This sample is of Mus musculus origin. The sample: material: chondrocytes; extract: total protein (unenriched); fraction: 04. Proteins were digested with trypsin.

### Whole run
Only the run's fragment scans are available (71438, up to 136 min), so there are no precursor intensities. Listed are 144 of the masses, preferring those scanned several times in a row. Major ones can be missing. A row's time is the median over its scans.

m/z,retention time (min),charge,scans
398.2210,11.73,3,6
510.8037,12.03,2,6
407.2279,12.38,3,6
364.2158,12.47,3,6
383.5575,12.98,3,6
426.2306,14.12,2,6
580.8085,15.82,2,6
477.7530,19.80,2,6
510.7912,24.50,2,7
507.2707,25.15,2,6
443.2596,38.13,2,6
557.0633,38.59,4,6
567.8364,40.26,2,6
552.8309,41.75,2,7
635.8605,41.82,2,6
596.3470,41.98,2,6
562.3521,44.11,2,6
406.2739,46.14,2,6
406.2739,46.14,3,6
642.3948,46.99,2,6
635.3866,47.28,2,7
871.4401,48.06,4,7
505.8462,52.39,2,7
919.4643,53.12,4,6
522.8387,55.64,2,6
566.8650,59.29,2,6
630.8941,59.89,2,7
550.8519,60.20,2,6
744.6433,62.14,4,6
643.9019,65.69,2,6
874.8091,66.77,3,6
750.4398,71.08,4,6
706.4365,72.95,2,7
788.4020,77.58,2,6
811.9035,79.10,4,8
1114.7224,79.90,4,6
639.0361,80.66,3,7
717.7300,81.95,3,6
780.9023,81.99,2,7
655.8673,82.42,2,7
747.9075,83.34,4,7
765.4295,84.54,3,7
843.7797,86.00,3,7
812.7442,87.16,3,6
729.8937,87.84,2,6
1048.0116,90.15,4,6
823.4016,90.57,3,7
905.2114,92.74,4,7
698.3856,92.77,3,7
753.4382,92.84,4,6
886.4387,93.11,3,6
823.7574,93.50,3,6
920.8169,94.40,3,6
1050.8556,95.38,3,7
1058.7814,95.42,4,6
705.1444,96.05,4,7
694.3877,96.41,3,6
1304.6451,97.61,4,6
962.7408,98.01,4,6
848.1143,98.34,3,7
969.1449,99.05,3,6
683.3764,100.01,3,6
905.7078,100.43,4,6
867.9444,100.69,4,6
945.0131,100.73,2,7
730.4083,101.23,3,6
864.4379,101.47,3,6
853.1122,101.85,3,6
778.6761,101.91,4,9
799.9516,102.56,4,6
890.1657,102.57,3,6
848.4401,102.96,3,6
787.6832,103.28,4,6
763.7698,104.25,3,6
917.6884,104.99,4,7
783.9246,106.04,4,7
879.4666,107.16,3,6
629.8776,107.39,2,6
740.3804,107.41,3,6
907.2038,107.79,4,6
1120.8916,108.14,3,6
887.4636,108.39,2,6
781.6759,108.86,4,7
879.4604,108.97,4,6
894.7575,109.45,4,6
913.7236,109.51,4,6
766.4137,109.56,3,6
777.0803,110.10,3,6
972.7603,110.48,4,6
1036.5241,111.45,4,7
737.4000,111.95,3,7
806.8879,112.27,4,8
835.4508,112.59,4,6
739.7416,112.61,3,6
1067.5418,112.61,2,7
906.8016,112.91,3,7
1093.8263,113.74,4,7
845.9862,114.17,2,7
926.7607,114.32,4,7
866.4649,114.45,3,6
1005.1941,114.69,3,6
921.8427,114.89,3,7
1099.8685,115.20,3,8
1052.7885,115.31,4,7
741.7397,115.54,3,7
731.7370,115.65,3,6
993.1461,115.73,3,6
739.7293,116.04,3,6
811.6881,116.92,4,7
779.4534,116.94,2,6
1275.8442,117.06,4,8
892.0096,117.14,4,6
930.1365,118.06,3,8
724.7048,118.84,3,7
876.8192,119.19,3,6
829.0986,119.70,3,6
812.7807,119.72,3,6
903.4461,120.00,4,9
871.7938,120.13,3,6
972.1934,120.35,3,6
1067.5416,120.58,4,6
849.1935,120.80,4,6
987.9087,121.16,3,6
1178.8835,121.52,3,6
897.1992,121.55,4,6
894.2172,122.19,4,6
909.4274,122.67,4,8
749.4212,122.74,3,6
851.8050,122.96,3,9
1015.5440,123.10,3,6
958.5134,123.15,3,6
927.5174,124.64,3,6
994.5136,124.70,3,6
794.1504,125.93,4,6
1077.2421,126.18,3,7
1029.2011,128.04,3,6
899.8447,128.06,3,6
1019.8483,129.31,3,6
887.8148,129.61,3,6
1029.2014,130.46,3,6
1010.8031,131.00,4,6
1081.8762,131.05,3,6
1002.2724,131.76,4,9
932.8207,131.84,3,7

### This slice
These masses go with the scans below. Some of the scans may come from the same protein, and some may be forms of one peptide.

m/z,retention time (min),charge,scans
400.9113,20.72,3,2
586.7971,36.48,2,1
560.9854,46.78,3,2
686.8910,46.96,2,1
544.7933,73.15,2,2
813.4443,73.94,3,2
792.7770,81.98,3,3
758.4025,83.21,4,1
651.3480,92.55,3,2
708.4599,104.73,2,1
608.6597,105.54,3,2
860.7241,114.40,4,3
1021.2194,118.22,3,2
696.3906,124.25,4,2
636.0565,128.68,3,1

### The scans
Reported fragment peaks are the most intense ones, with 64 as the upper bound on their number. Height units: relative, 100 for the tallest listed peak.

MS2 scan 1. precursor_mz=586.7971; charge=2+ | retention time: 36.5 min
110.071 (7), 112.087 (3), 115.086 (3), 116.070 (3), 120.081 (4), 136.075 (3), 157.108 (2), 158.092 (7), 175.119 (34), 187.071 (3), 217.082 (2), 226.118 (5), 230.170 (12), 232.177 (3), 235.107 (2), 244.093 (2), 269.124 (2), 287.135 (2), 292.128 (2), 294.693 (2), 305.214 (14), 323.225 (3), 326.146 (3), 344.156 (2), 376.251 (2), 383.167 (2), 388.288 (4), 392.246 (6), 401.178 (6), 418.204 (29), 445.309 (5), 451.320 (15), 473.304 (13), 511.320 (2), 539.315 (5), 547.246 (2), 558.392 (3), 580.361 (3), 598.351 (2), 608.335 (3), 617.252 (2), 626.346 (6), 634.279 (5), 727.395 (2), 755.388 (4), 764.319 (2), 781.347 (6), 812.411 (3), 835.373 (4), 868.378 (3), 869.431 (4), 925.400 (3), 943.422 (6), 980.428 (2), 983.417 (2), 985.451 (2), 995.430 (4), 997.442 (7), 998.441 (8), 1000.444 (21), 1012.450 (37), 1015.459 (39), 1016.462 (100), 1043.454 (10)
Hits:
1. [+304.2071]-SFSEGGER (confidence 99%)
Protein: mRNA decay activator protein ZFP36L1 (Zfp36l1, P23950)
Annotation: y1 175.119; y4 418.204; y5 547.246; y6 634.279; y7 781.347; b1 392.246; b2 539.315; b3 626.346; b4 755.388; b5 812.411; b6 869.431; y1-H2O 157.108; y1-NH3 158.092; y2-NH3 287.135; y3-NH3 344.156; y4-NH3 401.178; y6-NH3 617.252; y7-NH3 764.319; b3-H2O 608.335; a2 511.320; a3 598.351; a4 727.395; internal EGG 244.093; imm R-NH3 112.087; imm F 120.081; cleaved tag 305.214

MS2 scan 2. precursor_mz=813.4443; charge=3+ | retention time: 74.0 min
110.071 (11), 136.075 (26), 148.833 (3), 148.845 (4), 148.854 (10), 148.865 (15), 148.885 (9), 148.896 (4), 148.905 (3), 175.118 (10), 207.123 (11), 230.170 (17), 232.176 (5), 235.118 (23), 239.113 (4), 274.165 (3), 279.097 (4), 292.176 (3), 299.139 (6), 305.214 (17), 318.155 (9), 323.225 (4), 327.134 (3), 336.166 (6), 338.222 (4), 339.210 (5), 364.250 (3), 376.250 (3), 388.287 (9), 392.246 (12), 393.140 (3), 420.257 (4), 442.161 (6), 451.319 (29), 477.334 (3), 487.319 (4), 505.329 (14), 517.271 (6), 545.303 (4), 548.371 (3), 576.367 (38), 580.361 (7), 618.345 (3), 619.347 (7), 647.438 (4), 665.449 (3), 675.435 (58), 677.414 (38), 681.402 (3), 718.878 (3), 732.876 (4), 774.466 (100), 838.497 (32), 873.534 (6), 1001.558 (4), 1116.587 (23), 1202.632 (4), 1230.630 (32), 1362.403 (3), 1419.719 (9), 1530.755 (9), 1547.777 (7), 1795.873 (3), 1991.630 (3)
Hits:
1. [+304.2071]-SIAVYYDNPHTVPPEK[+304.2071] (confidence 99%)
Protein: Testis-expressed protein 264 homolog (Tex264, E9Q137)
Annotation: y1 451.319; y2 580.361; y3 677.414; y3²⁺ 339.210; y4 774.466; y5 873.534; b1 392.246; b2 505.329; b3 576.367; b4 675.435; b5 838.497; b6 1001.558; b7 1116.587; b8 1230.630; b10²⁺ 732.876; b2-H2O 487.319; b11-H2O 1547.777; a1 364.250; a2 477.334; a3 548.371; a4 647.438; a8 1202.632; internal PH-CO 207.123; internal PH 235.118; internal HT 239.113; internal YD 279.097; internal YY-CO 299.139; internal PHT-H2O 318.155; internal YY 327.134; internal PHT 336.166; internal YDN 393.140; internal YYD 442.161; imm H 110.071; imm Y 136.075; cleaved tag 305.214

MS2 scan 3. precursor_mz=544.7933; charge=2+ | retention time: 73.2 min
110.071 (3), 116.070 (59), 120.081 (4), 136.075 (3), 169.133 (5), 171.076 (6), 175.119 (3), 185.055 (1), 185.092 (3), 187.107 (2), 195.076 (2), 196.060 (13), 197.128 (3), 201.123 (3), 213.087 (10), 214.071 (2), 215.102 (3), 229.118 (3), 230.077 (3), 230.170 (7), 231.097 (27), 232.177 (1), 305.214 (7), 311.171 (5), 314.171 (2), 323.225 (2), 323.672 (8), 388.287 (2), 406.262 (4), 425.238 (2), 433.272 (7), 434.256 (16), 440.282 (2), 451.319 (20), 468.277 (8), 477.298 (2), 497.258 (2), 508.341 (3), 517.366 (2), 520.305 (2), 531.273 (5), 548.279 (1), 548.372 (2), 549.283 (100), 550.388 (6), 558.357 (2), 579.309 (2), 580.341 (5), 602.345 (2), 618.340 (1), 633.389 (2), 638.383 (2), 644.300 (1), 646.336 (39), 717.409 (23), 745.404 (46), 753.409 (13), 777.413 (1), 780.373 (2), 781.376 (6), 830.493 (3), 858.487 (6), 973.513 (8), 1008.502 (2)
Hits:
1. [+304.2071]-EDPVLDP (confidence 99%)
Protein: ADP-ribosylhydrolase ARH1 (Adprh, P54923)
Annotation: y1 116.070; y2 231.097; b1 434.256; b2 549.283; b3 646.336; b4 745.404; b5 858.487; b6 973.513; y2-H2O 213.087; y4-H2O 425.238; b2-H2O 531.273; a1 406.262; a3 618.340; a4 717.409; a5 830.493; internal PV-CO 169.133; internal PV 197.128; internal LD-CO 201.123; internal LD 229.118; cleaved tag 305.214

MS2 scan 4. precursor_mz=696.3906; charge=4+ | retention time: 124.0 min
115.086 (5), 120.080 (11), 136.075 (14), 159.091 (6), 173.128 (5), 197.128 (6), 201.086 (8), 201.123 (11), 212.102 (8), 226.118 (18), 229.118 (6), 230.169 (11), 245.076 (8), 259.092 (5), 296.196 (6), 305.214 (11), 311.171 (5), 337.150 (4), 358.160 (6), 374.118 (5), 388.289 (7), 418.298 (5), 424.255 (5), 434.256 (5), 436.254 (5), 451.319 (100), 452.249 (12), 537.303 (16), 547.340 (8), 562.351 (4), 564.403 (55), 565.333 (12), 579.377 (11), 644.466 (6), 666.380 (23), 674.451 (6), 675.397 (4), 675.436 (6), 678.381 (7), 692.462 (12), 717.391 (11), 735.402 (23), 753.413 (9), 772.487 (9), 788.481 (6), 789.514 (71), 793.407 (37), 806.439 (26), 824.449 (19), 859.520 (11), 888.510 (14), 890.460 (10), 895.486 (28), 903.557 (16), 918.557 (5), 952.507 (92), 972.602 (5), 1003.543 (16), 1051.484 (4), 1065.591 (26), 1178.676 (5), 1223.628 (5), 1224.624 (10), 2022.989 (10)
Hits:
1. [+304.2071]-M[+15.9949]ITSAAGIISLLDEEEPQLK[+304.2071] (confidence 99%)
Protein: 26S proteasome non-ATPase regulatory subunit 1 (Psmd1, Q3TXS7)
Annotation: y1 451.319; y2 564.403; y3 692.462; y4 789.514; y5 918.557; b1 452.249; b2 565.333; b3 666.380; b4 753.413; b5 824.449; b6 895.486; b7 952.507; b8 1065.591; b9 1178.676; y3-H2O 674.451; y3-NH3 675.436; y4-NH3 772.487; b4-H2O 735.402; b5-H2O 806.439; b7-CH4SO 888.510; a1 424.255; internal IS-CO 173.128; internal IS 201.123; internal PQ 226.118; internal LD 229.118; internal DE 245.076; internal EE 259.092; internal LDE 358.160; internal DEE 374.118; cleaved tag 305.214

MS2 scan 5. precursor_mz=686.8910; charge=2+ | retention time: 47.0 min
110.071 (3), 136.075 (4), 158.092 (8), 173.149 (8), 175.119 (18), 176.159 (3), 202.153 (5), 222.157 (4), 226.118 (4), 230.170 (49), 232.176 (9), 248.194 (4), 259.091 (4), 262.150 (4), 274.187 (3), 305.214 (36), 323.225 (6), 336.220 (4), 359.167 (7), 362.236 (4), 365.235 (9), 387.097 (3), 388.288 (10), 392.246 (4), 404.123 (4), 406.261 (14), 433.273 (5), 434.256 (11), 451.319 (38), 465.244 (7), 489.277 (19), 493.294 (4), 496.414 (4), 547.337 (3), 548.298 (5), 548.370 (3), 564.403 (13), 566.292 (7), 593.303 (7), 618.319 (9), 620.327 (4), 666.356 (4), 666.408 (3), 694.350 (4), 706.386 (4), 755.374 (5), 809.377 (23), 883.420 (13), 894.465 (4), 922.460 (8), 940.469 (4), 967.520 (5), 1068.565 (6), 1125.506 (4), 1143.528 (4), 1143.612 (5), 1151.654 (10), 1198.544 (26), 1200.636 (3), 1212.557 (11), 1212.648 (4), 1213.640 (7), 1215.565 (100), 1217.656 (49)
Hits: no reliable match

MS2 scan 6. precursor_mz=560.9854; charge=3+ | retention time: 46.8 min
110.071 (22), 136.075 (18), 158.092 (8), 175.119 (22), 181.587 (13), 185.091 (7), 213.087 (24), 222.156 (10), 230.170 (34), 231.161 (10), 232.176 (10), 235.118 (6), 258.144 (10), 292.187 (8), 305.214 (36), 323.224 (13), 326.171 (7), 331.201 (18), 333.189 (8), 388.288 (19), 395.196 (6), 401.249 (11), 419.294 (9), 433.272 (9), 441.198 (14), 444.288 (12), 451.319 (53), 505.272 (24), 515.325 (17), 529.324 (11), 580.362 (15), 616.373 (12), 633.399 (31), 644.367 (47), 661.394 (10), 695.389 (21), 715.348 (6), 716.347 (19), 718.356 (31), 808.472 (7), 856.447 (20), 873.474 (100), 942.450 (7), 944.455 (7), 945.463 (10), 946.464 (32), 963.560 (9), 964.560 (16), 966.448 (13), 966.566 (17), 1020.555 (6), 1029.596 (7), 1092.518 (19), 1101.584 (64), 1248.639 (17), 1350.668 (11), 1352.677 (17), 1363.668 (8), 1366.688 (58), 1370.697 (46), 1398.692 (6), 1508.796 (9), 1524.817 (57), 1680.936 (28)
Hits:
1. [+304.2071]-RAEPDLDEK[+304.2071] (confidence 99%)
Protein: Heparan-alpha-glucosaminide N-acetyltransferase (Hgsnat, Q3UDW8)
Annotation: y1 451.319; y2 580.362; y3 695.389; y4 808.472; y6 1020.555; b1²⁺ 231.161; b3 661.394; b3²⁺ 331.201; b5 873.474; b7 1101.584; b2-NH3 515.325; b3-NH3 644.367; b5-NH3 856.447; a3 633.399; precursor 1680.936; internal PDL 326.171; internal PDLD 441.198; cleaved tag 305.214

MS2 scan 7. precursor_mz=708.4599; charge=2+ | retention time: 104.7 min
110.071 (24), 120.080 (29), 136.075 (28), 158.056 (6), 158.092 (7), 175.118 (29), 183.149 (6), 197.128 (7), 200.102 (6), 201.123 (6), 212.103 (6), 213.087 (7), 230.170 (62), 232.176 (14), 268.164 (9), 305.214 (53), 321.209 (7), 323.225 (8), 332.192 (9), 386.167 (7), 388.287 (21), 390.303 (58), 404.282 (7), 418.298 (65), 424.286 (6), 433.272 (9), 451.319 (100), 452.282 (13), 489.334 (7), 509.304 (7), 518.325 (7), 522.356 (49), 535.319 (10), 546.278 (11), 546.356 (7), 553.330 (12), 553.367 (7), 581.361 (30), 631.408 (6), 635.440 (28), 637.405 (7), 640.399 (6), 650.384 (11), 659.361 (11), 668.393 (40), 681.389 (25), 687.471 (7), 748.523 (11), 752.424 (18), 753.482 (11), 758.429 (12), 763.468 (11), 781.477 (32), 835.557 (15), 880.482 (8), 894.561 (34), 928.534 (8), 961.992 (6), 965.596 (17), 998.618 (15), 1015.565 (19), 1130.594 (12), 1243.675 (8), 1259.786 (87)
Hits:
1. [+304.2071]-LYSLLAK[+304.2071] (confidence 99%)
Protein: ADP-ribosylhydrolase ARH1 (Adprh, P54923)
Annotation: y1 451.319; y2 522.356; y3 635.440; y4 748.523; y5 835.557; y6 998.618; b1 418.298; b2 581.361; b3 668.393; b4 781.477; b5 894.561; b6 965.596; b3-H2O 650.384; b4-H2O 763.468; a1 390.303; a2 553.367; a3 640.399; a4 753.482; internal SL 201.123; imm Y 136.075; cleaved tag 305.214
Apparently also in the isolation window: [+304.2071]-FTQAQLDSGLVLFSHR (3+, m/z 708.39): y1 175.118; y4 546.278; b2 553.330; y5 659.361; b3 681.389; b4 752.424; y6 758.429; b5 880.482; y8 928.534; y9 1015.565; y10 1130.594; y11 1243.675

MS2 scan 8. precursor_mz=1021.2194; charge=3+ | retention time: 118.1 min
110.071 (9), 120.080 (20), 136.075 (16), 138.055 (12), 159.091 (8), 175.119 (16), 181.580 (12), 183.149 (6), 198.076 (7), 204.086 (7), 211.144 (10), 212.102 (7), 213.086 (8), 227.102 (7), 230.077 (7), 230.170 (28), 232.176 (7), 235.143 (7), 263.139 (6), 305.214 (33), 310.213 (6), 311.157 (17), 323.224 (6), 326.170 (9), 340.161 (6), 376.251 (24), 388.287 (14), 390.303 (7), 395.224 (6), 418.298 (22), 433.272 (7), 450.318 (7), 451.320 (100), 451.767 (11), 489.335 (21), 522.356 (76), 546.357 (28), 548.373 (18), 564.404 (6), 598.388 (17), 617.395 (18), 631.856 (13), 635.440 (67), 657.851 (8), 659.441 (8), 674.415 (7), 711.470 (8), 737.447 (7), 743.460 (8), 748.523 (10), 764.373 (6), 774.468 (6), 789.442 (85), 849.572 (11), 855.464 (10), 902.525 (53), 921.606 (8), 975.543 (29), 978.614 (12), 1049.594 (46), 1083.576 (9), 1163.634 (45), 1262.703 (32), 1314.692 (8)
Hits:
1. [+304.2071]-ALGAGDLFNVNDNSEYVETIIAK[+304.2071] (confidence 99%)
Protein: 26S proteasome non-ATPase regulatory subunit 1 (Psmd1, Q3TXS7)
Annotation: y1 451.320; y2 522.356; y3 635.440; y4 748.523; y5 849.572; y6 978.614; b1 376.251; b2 489.335; b3 546.357; b4 617.395; b5 674.415; b6 789.442; b7 902.525; b8 1049.594; b9 1163.634; b10 1262.703; internal ND 230.077; internal YV-CO 235.143; internal YV 263.139; imm F 120.080; imm Y 136.075; cleaved tag 305.214

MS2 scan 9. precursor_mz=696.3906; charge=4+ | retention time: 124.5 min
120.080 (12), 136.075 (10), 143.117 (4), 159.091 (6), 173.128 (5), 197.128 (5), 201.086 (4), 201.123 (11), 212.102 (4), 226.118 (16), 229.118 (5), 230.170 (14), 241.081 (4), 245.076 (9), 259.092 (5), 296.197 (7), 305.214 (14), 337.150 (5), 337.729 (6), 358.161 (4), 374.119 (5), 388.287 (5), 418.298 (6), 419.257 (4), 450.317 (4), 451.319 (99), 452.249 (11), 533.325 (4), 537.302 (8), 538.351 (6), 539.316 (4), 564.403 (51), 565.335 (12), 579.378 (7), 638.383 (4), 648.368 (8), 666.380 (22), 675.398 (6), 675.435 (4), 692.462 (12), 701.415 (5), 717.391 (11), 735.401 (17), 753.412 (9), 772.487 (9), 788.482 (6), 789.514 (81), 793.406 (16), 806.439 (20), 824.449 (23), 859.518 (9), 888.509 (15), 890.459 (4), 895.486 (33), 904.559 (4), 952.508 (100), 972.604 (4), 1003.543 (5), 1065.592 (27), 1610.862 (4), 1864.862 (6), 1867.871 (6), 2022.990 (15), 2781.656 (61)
The same precursor as scan 4 and at about the same time. The peaks in common include scan 4's b5, b6, b7, b8, y1, y2, y3 and y4.
Hits:
1. [+304.2071]-M[+15.9949]ITSAAGIISLLDEEEPQLK[+304.2071] (confidence 99%)
Protein: 26S proteasome non-ATPase regulatory subunit 1 (Psmd1, Q3TXS7)
Annotation: y1 451.319; y2 564.403; y3 692.462; y4 789.514; b1 452.249; b2 565.335; b3 666.380; b4 753.412; b5 824.449; b6 895.486; b7 952.508; b8 1065.592; y3-NH3 675.435; y4-NH3 772.487; b3-H2O 648.368; b4-H2O 735.401; b5-H2O 806.439; b7-CH4SO 888.509; a3 638.383; internal IS-CO 173.128; internal IS 201.123; internal PQ 226.118; internal LD 229.118; internal EE-H2O 241.081; internal DE 245.076; internal EE 259.092; internal LDE 358.161; internal DEE 374.119; cleaved tag 305.214

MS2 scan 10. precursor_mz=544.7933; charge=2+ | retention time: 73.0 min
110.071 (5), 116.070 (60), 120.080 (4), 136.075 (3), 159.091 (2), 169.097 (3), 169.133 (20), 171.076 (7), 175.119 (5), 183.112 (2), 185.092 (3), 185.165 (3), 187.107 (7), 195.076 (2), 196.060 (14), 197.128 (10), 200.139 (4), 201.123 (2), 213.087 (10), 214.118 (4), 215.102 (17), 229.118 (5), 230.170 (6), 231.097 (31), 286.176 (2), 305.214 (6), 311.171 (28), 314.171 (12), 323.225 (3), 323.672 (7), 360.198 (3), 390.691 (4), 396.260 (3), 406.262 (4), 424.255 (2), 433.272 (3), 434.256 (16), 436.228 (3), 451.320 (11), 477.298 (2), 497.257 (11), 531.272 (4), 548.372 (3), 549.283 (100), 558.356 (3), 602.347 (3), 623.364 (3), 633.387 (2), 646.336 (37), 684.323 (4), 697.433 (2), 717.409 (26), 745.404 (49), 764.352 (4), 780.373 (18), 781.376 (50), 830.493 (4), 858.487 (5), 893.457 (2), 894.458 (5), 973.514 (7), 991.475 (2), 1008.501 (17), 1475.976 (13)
The same precursor as scan 3 and at about the same time. The peaks in common include scan 3's b1, b2, b3, b4, b5, b6, y1 and y2.
Hits:
1. [+304.2071]-EDPVLDP (confidence 99%)
Protein: ADP-ribosylhydrolase ARH1 (Adprh, P54923)
Annotation: y1 116.070; y2 231.097; b1 434.256; b2 549.283; b3 646.336; b4 745.404; b5 858.487; b6 973.514; y2-H2O 213.087; b2-H2O 531.272; a1 406.262; a4 717.409; a5 830.493; internal PV-CO 169.133; internal PV 197.128; internal LD-CO 201.123; internal LD 229.118; cleaved tag 305.214

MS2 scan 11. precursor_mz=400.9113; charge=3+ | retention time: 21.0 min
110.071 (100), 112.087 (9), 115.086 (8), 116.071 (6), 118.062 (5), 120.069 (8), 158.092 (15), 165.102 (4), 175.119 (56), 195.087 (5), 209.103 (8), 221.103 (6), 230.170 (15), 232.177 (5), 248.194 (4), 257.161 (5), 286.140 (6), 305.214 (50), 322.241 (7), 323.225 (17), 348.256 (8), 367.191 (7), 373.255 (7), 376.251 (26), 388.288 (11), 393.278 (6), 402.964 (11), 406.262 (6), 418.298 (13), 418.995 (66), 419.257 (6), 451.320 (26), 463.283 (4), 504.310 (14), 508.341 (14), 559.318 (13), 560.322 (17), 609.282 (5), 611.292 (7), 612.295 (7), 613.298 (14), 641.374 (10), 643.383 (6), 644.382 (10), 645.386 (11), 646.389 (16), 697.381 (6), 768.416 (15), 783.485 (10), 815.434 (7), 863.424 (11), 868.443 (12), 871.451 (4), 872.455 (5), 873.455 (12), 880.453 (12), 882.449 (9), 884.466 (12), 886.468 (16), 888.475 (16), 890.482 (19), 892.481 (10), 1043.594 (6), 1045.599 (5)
Hits: unidentified

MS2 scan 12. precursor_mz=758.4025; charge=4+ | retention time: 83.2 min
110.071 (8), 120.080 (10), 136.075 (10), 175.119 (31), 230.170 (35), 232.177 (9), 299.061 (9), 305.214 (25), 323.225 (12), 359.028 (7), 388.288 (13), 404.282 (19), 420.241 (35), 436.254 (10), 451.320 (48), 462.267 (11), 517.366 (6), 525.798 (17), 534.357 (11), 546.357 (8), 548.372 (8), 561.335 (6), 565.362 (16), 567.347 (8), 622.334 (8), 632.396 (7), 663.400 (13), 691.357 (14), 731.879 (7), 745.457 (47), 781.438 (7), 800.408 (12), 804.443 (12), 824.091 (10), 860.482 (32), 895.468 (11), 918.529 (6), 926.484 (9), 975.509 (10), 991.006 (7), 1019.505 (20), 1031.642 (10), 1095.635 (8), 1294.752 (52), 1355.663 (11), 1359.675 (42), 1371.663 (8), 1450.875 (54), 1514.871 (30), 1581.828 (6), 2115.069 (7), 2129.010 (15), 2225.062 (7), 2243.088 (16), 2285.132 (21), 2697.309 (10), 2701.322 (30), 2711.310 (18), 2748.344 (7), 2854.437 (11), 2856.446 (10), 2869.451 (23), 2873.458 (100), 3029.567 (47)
Hits:
1. [+304.2071]-VIDRFDEGEEEK[+304.2071]DDLAVSSIR (confidence 99%)
Protein: Protein AATF (Aatf, Q9JKX4)
Annotation: y1 175.119; y4 462.267; y5 561.335; y7 745.457; y8 860.482; y9 975.509; y14²⁺ 926.484; y15²⁺ 991.006; y17 2243.088; b1 404.282; b2 517.366; b3 632.396; b6²⁺ 525.798; b15³⁺ 800.408; b16³⁺ 824.091; b5-NH3 918.529; imm F 120.080; cleaved tag 305.214

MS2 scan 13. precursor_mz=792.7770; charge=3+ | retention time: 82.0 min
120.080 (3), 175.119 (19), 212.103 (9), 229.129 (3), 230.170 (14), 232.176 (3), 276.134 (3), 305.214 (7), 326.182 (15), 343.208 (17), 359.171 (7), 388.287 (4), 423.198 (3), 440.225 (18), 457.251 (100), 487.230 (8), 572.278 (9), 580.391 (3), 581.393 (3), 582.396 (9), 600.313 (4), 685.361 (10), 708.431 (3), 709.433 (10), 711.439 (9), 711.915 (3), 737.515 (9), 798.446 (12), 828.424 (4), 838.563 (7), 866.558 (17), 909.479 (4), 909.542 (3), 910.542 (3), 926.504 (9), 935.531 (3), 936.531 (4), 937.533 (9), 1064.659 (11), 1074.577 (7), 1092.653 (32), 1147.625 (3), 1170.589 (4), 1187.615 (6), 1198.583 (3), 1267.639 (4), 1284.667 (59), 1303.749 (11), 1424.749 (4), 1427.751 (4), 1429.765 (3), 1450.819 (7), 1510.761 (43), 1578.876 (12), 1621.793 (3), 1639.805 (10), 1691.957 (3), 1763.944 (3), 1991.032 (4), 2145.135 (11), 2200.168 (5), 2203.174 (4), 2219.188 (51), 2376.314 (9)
Hits:
1. [+304.2071]-K[+304.2071]EPEPNFQLLDNPAR (confidence 99%)
Protein: 26S proteasome non-ATPase regulatory subunit 1 (Psmd1, Q3TXS7)
Annotation: y1 175.119; y3 343.208; y4 457.251; y4²⁺ 229.129; y5 572.278; y6 685.361; y7 798.446; y8 926.504; y10 1187.615; y11 1284.667; y13 1510.761; y14 1639.805; b1 737.515; b2 866.558; b4 1092.653; b6 1303.749; b7 1450.819; b8 1578.876; b9 1691.957; y3-NH3 326.182; y4-NH3 440.225; y8-NH3 909.479; y10-NH3 1170.589; y11-NH3 1267.639; y14-H2O 1621.793; a2 838.563; a4 1064.659; precursor 2376.314; internal PN 212.103; internal FQ 276.134; internal PNF 359.171; internal PNFQ 487.230; internal PNFQL 600.313; imm F 120.080; cleaved tag 305.214

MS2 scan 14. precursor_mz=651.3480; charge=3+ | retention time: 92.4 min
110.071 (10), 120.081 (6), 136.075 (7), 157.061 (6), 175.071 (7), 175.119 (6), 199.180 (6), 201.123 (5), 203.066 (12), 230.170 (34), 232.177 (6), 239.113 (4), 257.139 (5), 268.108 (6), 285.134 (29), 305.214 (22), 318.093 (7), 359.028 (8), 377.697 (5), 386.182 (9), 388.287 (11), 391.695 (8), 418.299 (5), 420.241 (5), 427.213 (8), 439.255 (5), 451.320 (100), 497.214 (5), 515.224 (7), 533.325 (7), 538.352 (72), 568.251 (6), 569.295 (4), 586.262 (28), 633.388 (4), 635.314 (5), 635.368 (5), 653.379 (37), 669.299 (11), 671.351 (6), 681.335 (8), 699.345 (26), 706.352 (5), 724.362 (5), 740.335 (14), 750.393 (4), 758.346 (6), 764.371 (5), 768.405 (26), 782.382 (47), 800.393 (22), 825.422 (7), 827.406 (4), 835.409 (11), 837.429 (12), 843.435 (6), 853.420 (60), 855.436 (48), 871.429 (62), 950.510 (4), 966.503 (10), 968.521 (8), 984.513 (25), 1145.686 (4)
Hits:
1. FHTEALTALLSDDSK[+304.2071] (confidence 99%)
Protein: Eukaryotic peptide chain release factor subunit 1 (Etf1, Q8BWY3)
Annotation: y1 451.320; y2 538.352; y3 653.379; y4 768.405; y5 855.436; y6 968.521; b2 285.134; b3 386.182; b4 515.224; b5 586.262; b6 699.345; b7 800.393; b8 871.429; b9 984.513; y3-H2O 635.368; y4-H2O 750.393; y5-H2O 837.429; y6-H2O 950.510; b4-H2O 497.214; b5-H2O 568.251; b6-H2O 681.335; b7-H2O 782.382; b7-H2O²⁺ 391.695; b8-H2O 853.420; b8-H2O²⁺ 427.213; b9-H2O 966.503; a2 257.139; a6 671.351; a8 843.435; internal SD-CO 175.071; internal LS 201.123; internal SD 203.066; internal HT 239.113; internal SDD 318.093; imm H 110.071; imm F 120.081; cleaved tag 305.214

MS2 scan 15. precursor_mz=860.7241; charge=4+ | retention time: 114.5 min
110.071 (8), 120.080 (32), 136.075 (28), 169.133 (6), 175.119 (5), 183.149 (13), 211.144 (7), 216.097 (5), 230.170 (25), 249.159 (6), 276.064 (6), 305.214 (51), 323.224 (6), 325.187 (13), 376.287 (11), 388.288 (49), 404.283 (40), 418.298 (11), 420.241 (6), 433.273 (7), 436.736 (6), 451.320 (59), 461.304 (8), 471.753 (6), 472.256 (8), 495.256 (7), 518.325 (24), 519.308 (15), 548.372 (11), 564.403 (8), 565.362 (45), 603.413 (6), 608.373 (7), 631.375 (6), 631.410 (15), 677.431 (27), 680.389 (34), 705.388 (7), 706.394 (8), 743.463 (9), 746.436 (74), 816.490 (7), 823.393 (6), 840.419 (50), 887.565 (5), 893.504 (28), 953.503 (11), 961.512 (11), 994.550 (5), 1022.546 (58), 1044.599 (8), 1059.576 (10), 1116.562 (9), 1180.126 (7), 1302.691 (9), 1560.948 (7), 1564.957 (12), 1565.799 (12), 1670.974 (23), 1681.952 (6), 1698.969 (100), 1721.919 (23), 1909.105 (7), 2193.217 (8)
Hits:
1. [+304.2071]-VNIDFEPFK[+304.2071]PINTSLYLC[+57.0215]DNK[+304.2071] (confidence 99%)
Protein: Eukaryotic peptide chain release factor subunit 1 (Etf1, Q8BWY3)
Annotation: y1 451.320; y2 565.362; y3 680.389; y4 840.419; y5 953.503; y6 1116.562; b1 404.283; b2 518.325; b3 631.410; b4 746.436; b5 893.504; b6 1022.546; b9 1698.969; b11 1909.105; y4-NH3 823.393; b9-NH3 1681.952; b14-H2O 2193.217; a1 376.287; a3 603.413; a6 994.550; a9 1670.974; internal PI-CO 183.149; internal PI 211.144; internal NT 216.097; internal C[+57.0215]D 276.064; internal PIN 325.187; internal PFK[+304.2071] 677.431; internal PFK[+304.2071]PI 887.565; imm F 120.080; imm Y 136.075; cleaved tag 305.214

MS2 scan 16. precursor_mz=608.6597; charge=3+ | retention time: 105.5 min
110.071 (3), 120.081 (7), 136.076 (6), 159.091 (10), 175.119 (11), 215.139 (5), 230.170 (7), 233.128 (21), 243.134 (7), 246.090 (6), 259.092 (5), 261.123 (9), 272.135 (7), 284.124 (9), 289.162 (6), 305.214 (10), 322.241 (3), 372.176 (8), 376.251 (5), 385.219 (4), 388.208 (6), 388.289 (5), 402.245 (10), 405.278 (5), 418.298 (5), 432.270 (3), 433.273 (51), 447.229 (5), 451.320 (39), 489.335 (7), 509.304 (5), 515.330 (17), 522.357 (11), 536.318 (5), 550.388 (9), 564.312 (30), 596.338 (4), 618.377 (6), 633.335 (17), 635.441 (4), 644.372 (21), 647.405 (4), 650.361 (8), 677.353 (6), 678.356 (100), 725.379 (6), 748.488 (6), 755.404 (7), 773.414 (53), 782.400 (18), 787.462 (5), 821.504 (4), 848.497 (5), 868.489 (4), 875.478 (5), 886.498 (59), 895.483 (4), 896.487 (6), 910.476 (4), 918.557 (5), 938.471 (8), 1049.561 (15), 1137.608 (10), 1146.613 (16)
Hits:
1. [+304.2071]-QMNPYIEEILNR (confidence 99%)
Protein: Exportin-T (Xpot, Q9CRT8)
Annotation: y1 175.119; y2 289.162; y3 402.245; y4 515.330; y5 644.372; y6 773.414; y7 886.498; y8 1049.561; y9 1146.613; b1 433.273; b2 564.312; b3 678.356; b5 938.471; y2-NH3 272.135; y3-NH3 385.219; y6-H2O 755.404; y7-H2O 868.489; a1 405.278; a2 536.318; a3 650.361; a5 910.476; internal IE-CO 215.139; internal PY-CO 233.128; internal IE 243.134; internal MN 246.090; internal EE 259.092; internal PY 261.123; internal IEE 372.176; imm Y 136.076; cleaved tag 305.214

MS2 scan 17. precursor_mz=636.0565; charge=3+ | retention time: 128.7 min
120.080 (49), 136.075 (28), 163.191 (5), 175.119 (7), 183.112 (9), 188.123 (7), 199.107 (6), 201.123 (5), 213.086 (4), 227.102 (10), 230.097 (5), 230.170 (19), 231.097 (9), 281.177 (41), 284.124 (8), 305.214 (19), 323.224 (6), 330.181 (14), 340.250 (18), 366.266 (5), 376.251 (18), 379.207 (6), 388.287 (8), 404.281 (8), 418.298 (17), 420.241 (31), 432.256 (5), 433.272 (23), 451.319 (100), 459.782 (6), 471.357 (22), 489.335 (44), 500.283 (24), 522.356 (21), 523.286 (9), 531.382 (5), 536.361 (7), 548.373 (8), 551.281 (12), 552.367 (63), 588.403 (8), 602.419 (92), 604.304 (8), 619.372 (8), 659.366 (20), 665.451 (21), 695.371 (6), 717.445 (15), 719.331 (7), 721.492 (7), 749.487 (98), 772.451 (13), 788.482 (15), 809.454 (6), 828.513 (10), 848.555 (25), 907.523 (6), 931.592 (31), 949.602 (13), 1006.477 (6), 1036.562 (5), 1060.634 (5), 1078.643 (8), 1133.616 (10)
Hits:
1. [+304.2071]-ALLFVTEYLTK[+304.2071] (confidence 99%)
Protein: Exportin-T (Xpot, Q9CRT8)
Annotation: y1 451.319; y2 552.367; y3 665.451; y4 828.513; b1 376.251; b2 489.335; b3 602.419; b4 749.487; b5 848.555; b6 949.602; b7 1078.643; b6-H2O 931.592; b7-H2O 1060.634; a4 721.492; internal VT-H2O 183.112; internal VT 201.123; internal TE-H2O 213.086; internal TE 231.097; imm F 120.080; imm Y 136.075; cleaved tag 305.214

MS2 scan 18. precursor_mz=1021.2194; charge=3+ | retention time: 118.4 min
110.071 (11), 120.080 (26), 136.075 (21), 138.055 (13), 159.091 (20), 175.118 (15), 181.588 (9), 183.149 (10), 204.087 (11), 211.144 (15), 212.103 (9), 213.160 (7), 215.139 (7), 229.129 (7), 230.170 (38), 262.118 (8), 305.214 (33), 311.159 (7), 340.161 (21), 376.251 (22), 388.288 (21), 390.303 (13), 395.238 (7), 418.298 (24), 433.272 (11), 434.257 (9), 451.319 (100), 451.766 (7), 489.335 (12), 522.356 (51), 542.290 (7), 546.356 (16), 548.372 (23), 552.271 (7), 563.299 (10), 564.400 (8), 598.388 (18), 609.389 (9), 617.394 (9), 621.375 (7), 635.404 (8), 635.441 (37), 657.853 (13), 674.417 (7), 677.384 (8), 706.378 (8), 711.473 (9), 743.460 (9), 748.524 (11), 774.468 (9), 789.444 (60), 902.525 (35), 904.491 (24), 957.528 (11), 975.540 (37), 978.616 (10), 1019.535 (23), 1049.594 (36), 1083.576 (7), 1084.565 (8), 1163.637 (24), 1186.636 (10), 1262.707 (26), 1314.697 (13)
The same precursor as scan 8 and at about the same time. Shared peaks include scan 8's b8, b9, b10, y1, y2, y3, y4 and y6.
Hits:
1. [+304.2071]-ALGAGDLFNVNDNSEYVETIIAK[+304.2071] (confidence 99%)
Protein: 26S proteasome non-ATPase regulatory subunit 1 (Psmd1, Q3TXS7)
Annotation: y1 451.319; y2 522.356; y3 635.441; y4 748.524; y6 978.616; b1 376.251; b2 489.335; b3 546.356; b4 617.394; b5 674.417; b6 789.444; b7 902.525; b8 1049.594; b9 1163.637; b10 1262.707; internal TI 215.139; internal FN 262.118; imm F 120.080; imm Y 136.075; cleaved tag 305.214

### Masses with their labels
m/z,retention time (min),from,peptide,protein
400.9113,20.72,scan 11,unassigned,-
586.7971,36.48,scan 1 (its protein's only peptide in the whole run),[+304.2071]-SFSEGGER,Zfp36l1 (rests on one peptide)
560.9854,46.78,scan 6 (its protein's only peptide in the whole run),[+304.2071]-RAEPDLDEK[+304.2071],Hgsnat (rests on one peptide)
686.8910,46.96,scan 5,unassigned,-
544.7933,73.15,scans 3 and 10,[+304.2071]-EDPVLDP,Adprh
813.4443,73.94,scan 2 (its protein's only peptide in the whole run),[+304.2071]-SIAVYYDNPHTVPPEK[+304.2071],Tex264 (rests on one peptide)
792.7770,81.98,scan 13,[+304.2071]-K[+304.2071]EPEPNFQLLDNPAR,Psmd1
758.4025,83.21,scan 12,[+304.2071]-VIDRFDEGEEEK[+304.2071]DDLAVSSIR,Aatf
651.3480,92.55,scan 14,FHTEALTALLSDDSK[+304.2071],Etf1
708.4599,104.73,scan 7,[+304.2071]-LYSLLAK[+304.2071],Adprh
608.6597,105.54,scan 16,[+304.2071]-QMNPYIEEILNR,Xpot
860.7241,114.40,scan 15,[+304.2071]-VNIDFEPFK[+304.2071]PINTSLYLC[+57.0215]DNK[+304.2071],Etf1
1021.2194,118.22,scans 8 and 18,[+304.2071]-ALGAGDLFNVNDNSEYVETIIAK[+304.2071],Psmd1
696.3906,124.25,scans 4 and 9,[+304.2071]-M[+15.9949]ITSAAGIISLLDEEEPQLK[+304.2071],Psmd1
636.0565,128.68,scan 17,[+304.2071]-ALLFVTEYLTK[+304.2071],Xpot

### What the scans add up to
- Scans 3, 7 and 10: 2 peptides of ADP-ribosylhydrolase ARH1 (Adprh, P54923). These scans cover residues 84-90 and 356-362 of its 362 residues.
- Scans 4, 8, 9, 13 and 18: 3 peptides of 26S proteasome non-ATPase regulatory subunit 1 (Psmd1, Q3TXS7). These scans cover residues 1-20, 81-103 and 869-883 of its 953 residues.
- Scans 14 and 15: 2 peptides of Eukaryotic peptide chain release factor subunit 1 (Etf1, Q8BWY3). These scans cover residues 110-145 of its 437 residues.
- Scans 16 and 17: 2 peptides of Exportin-T (Xpot, Q9CRT8). These scans cover residues 110-120 and 559-570 of its 963 residues.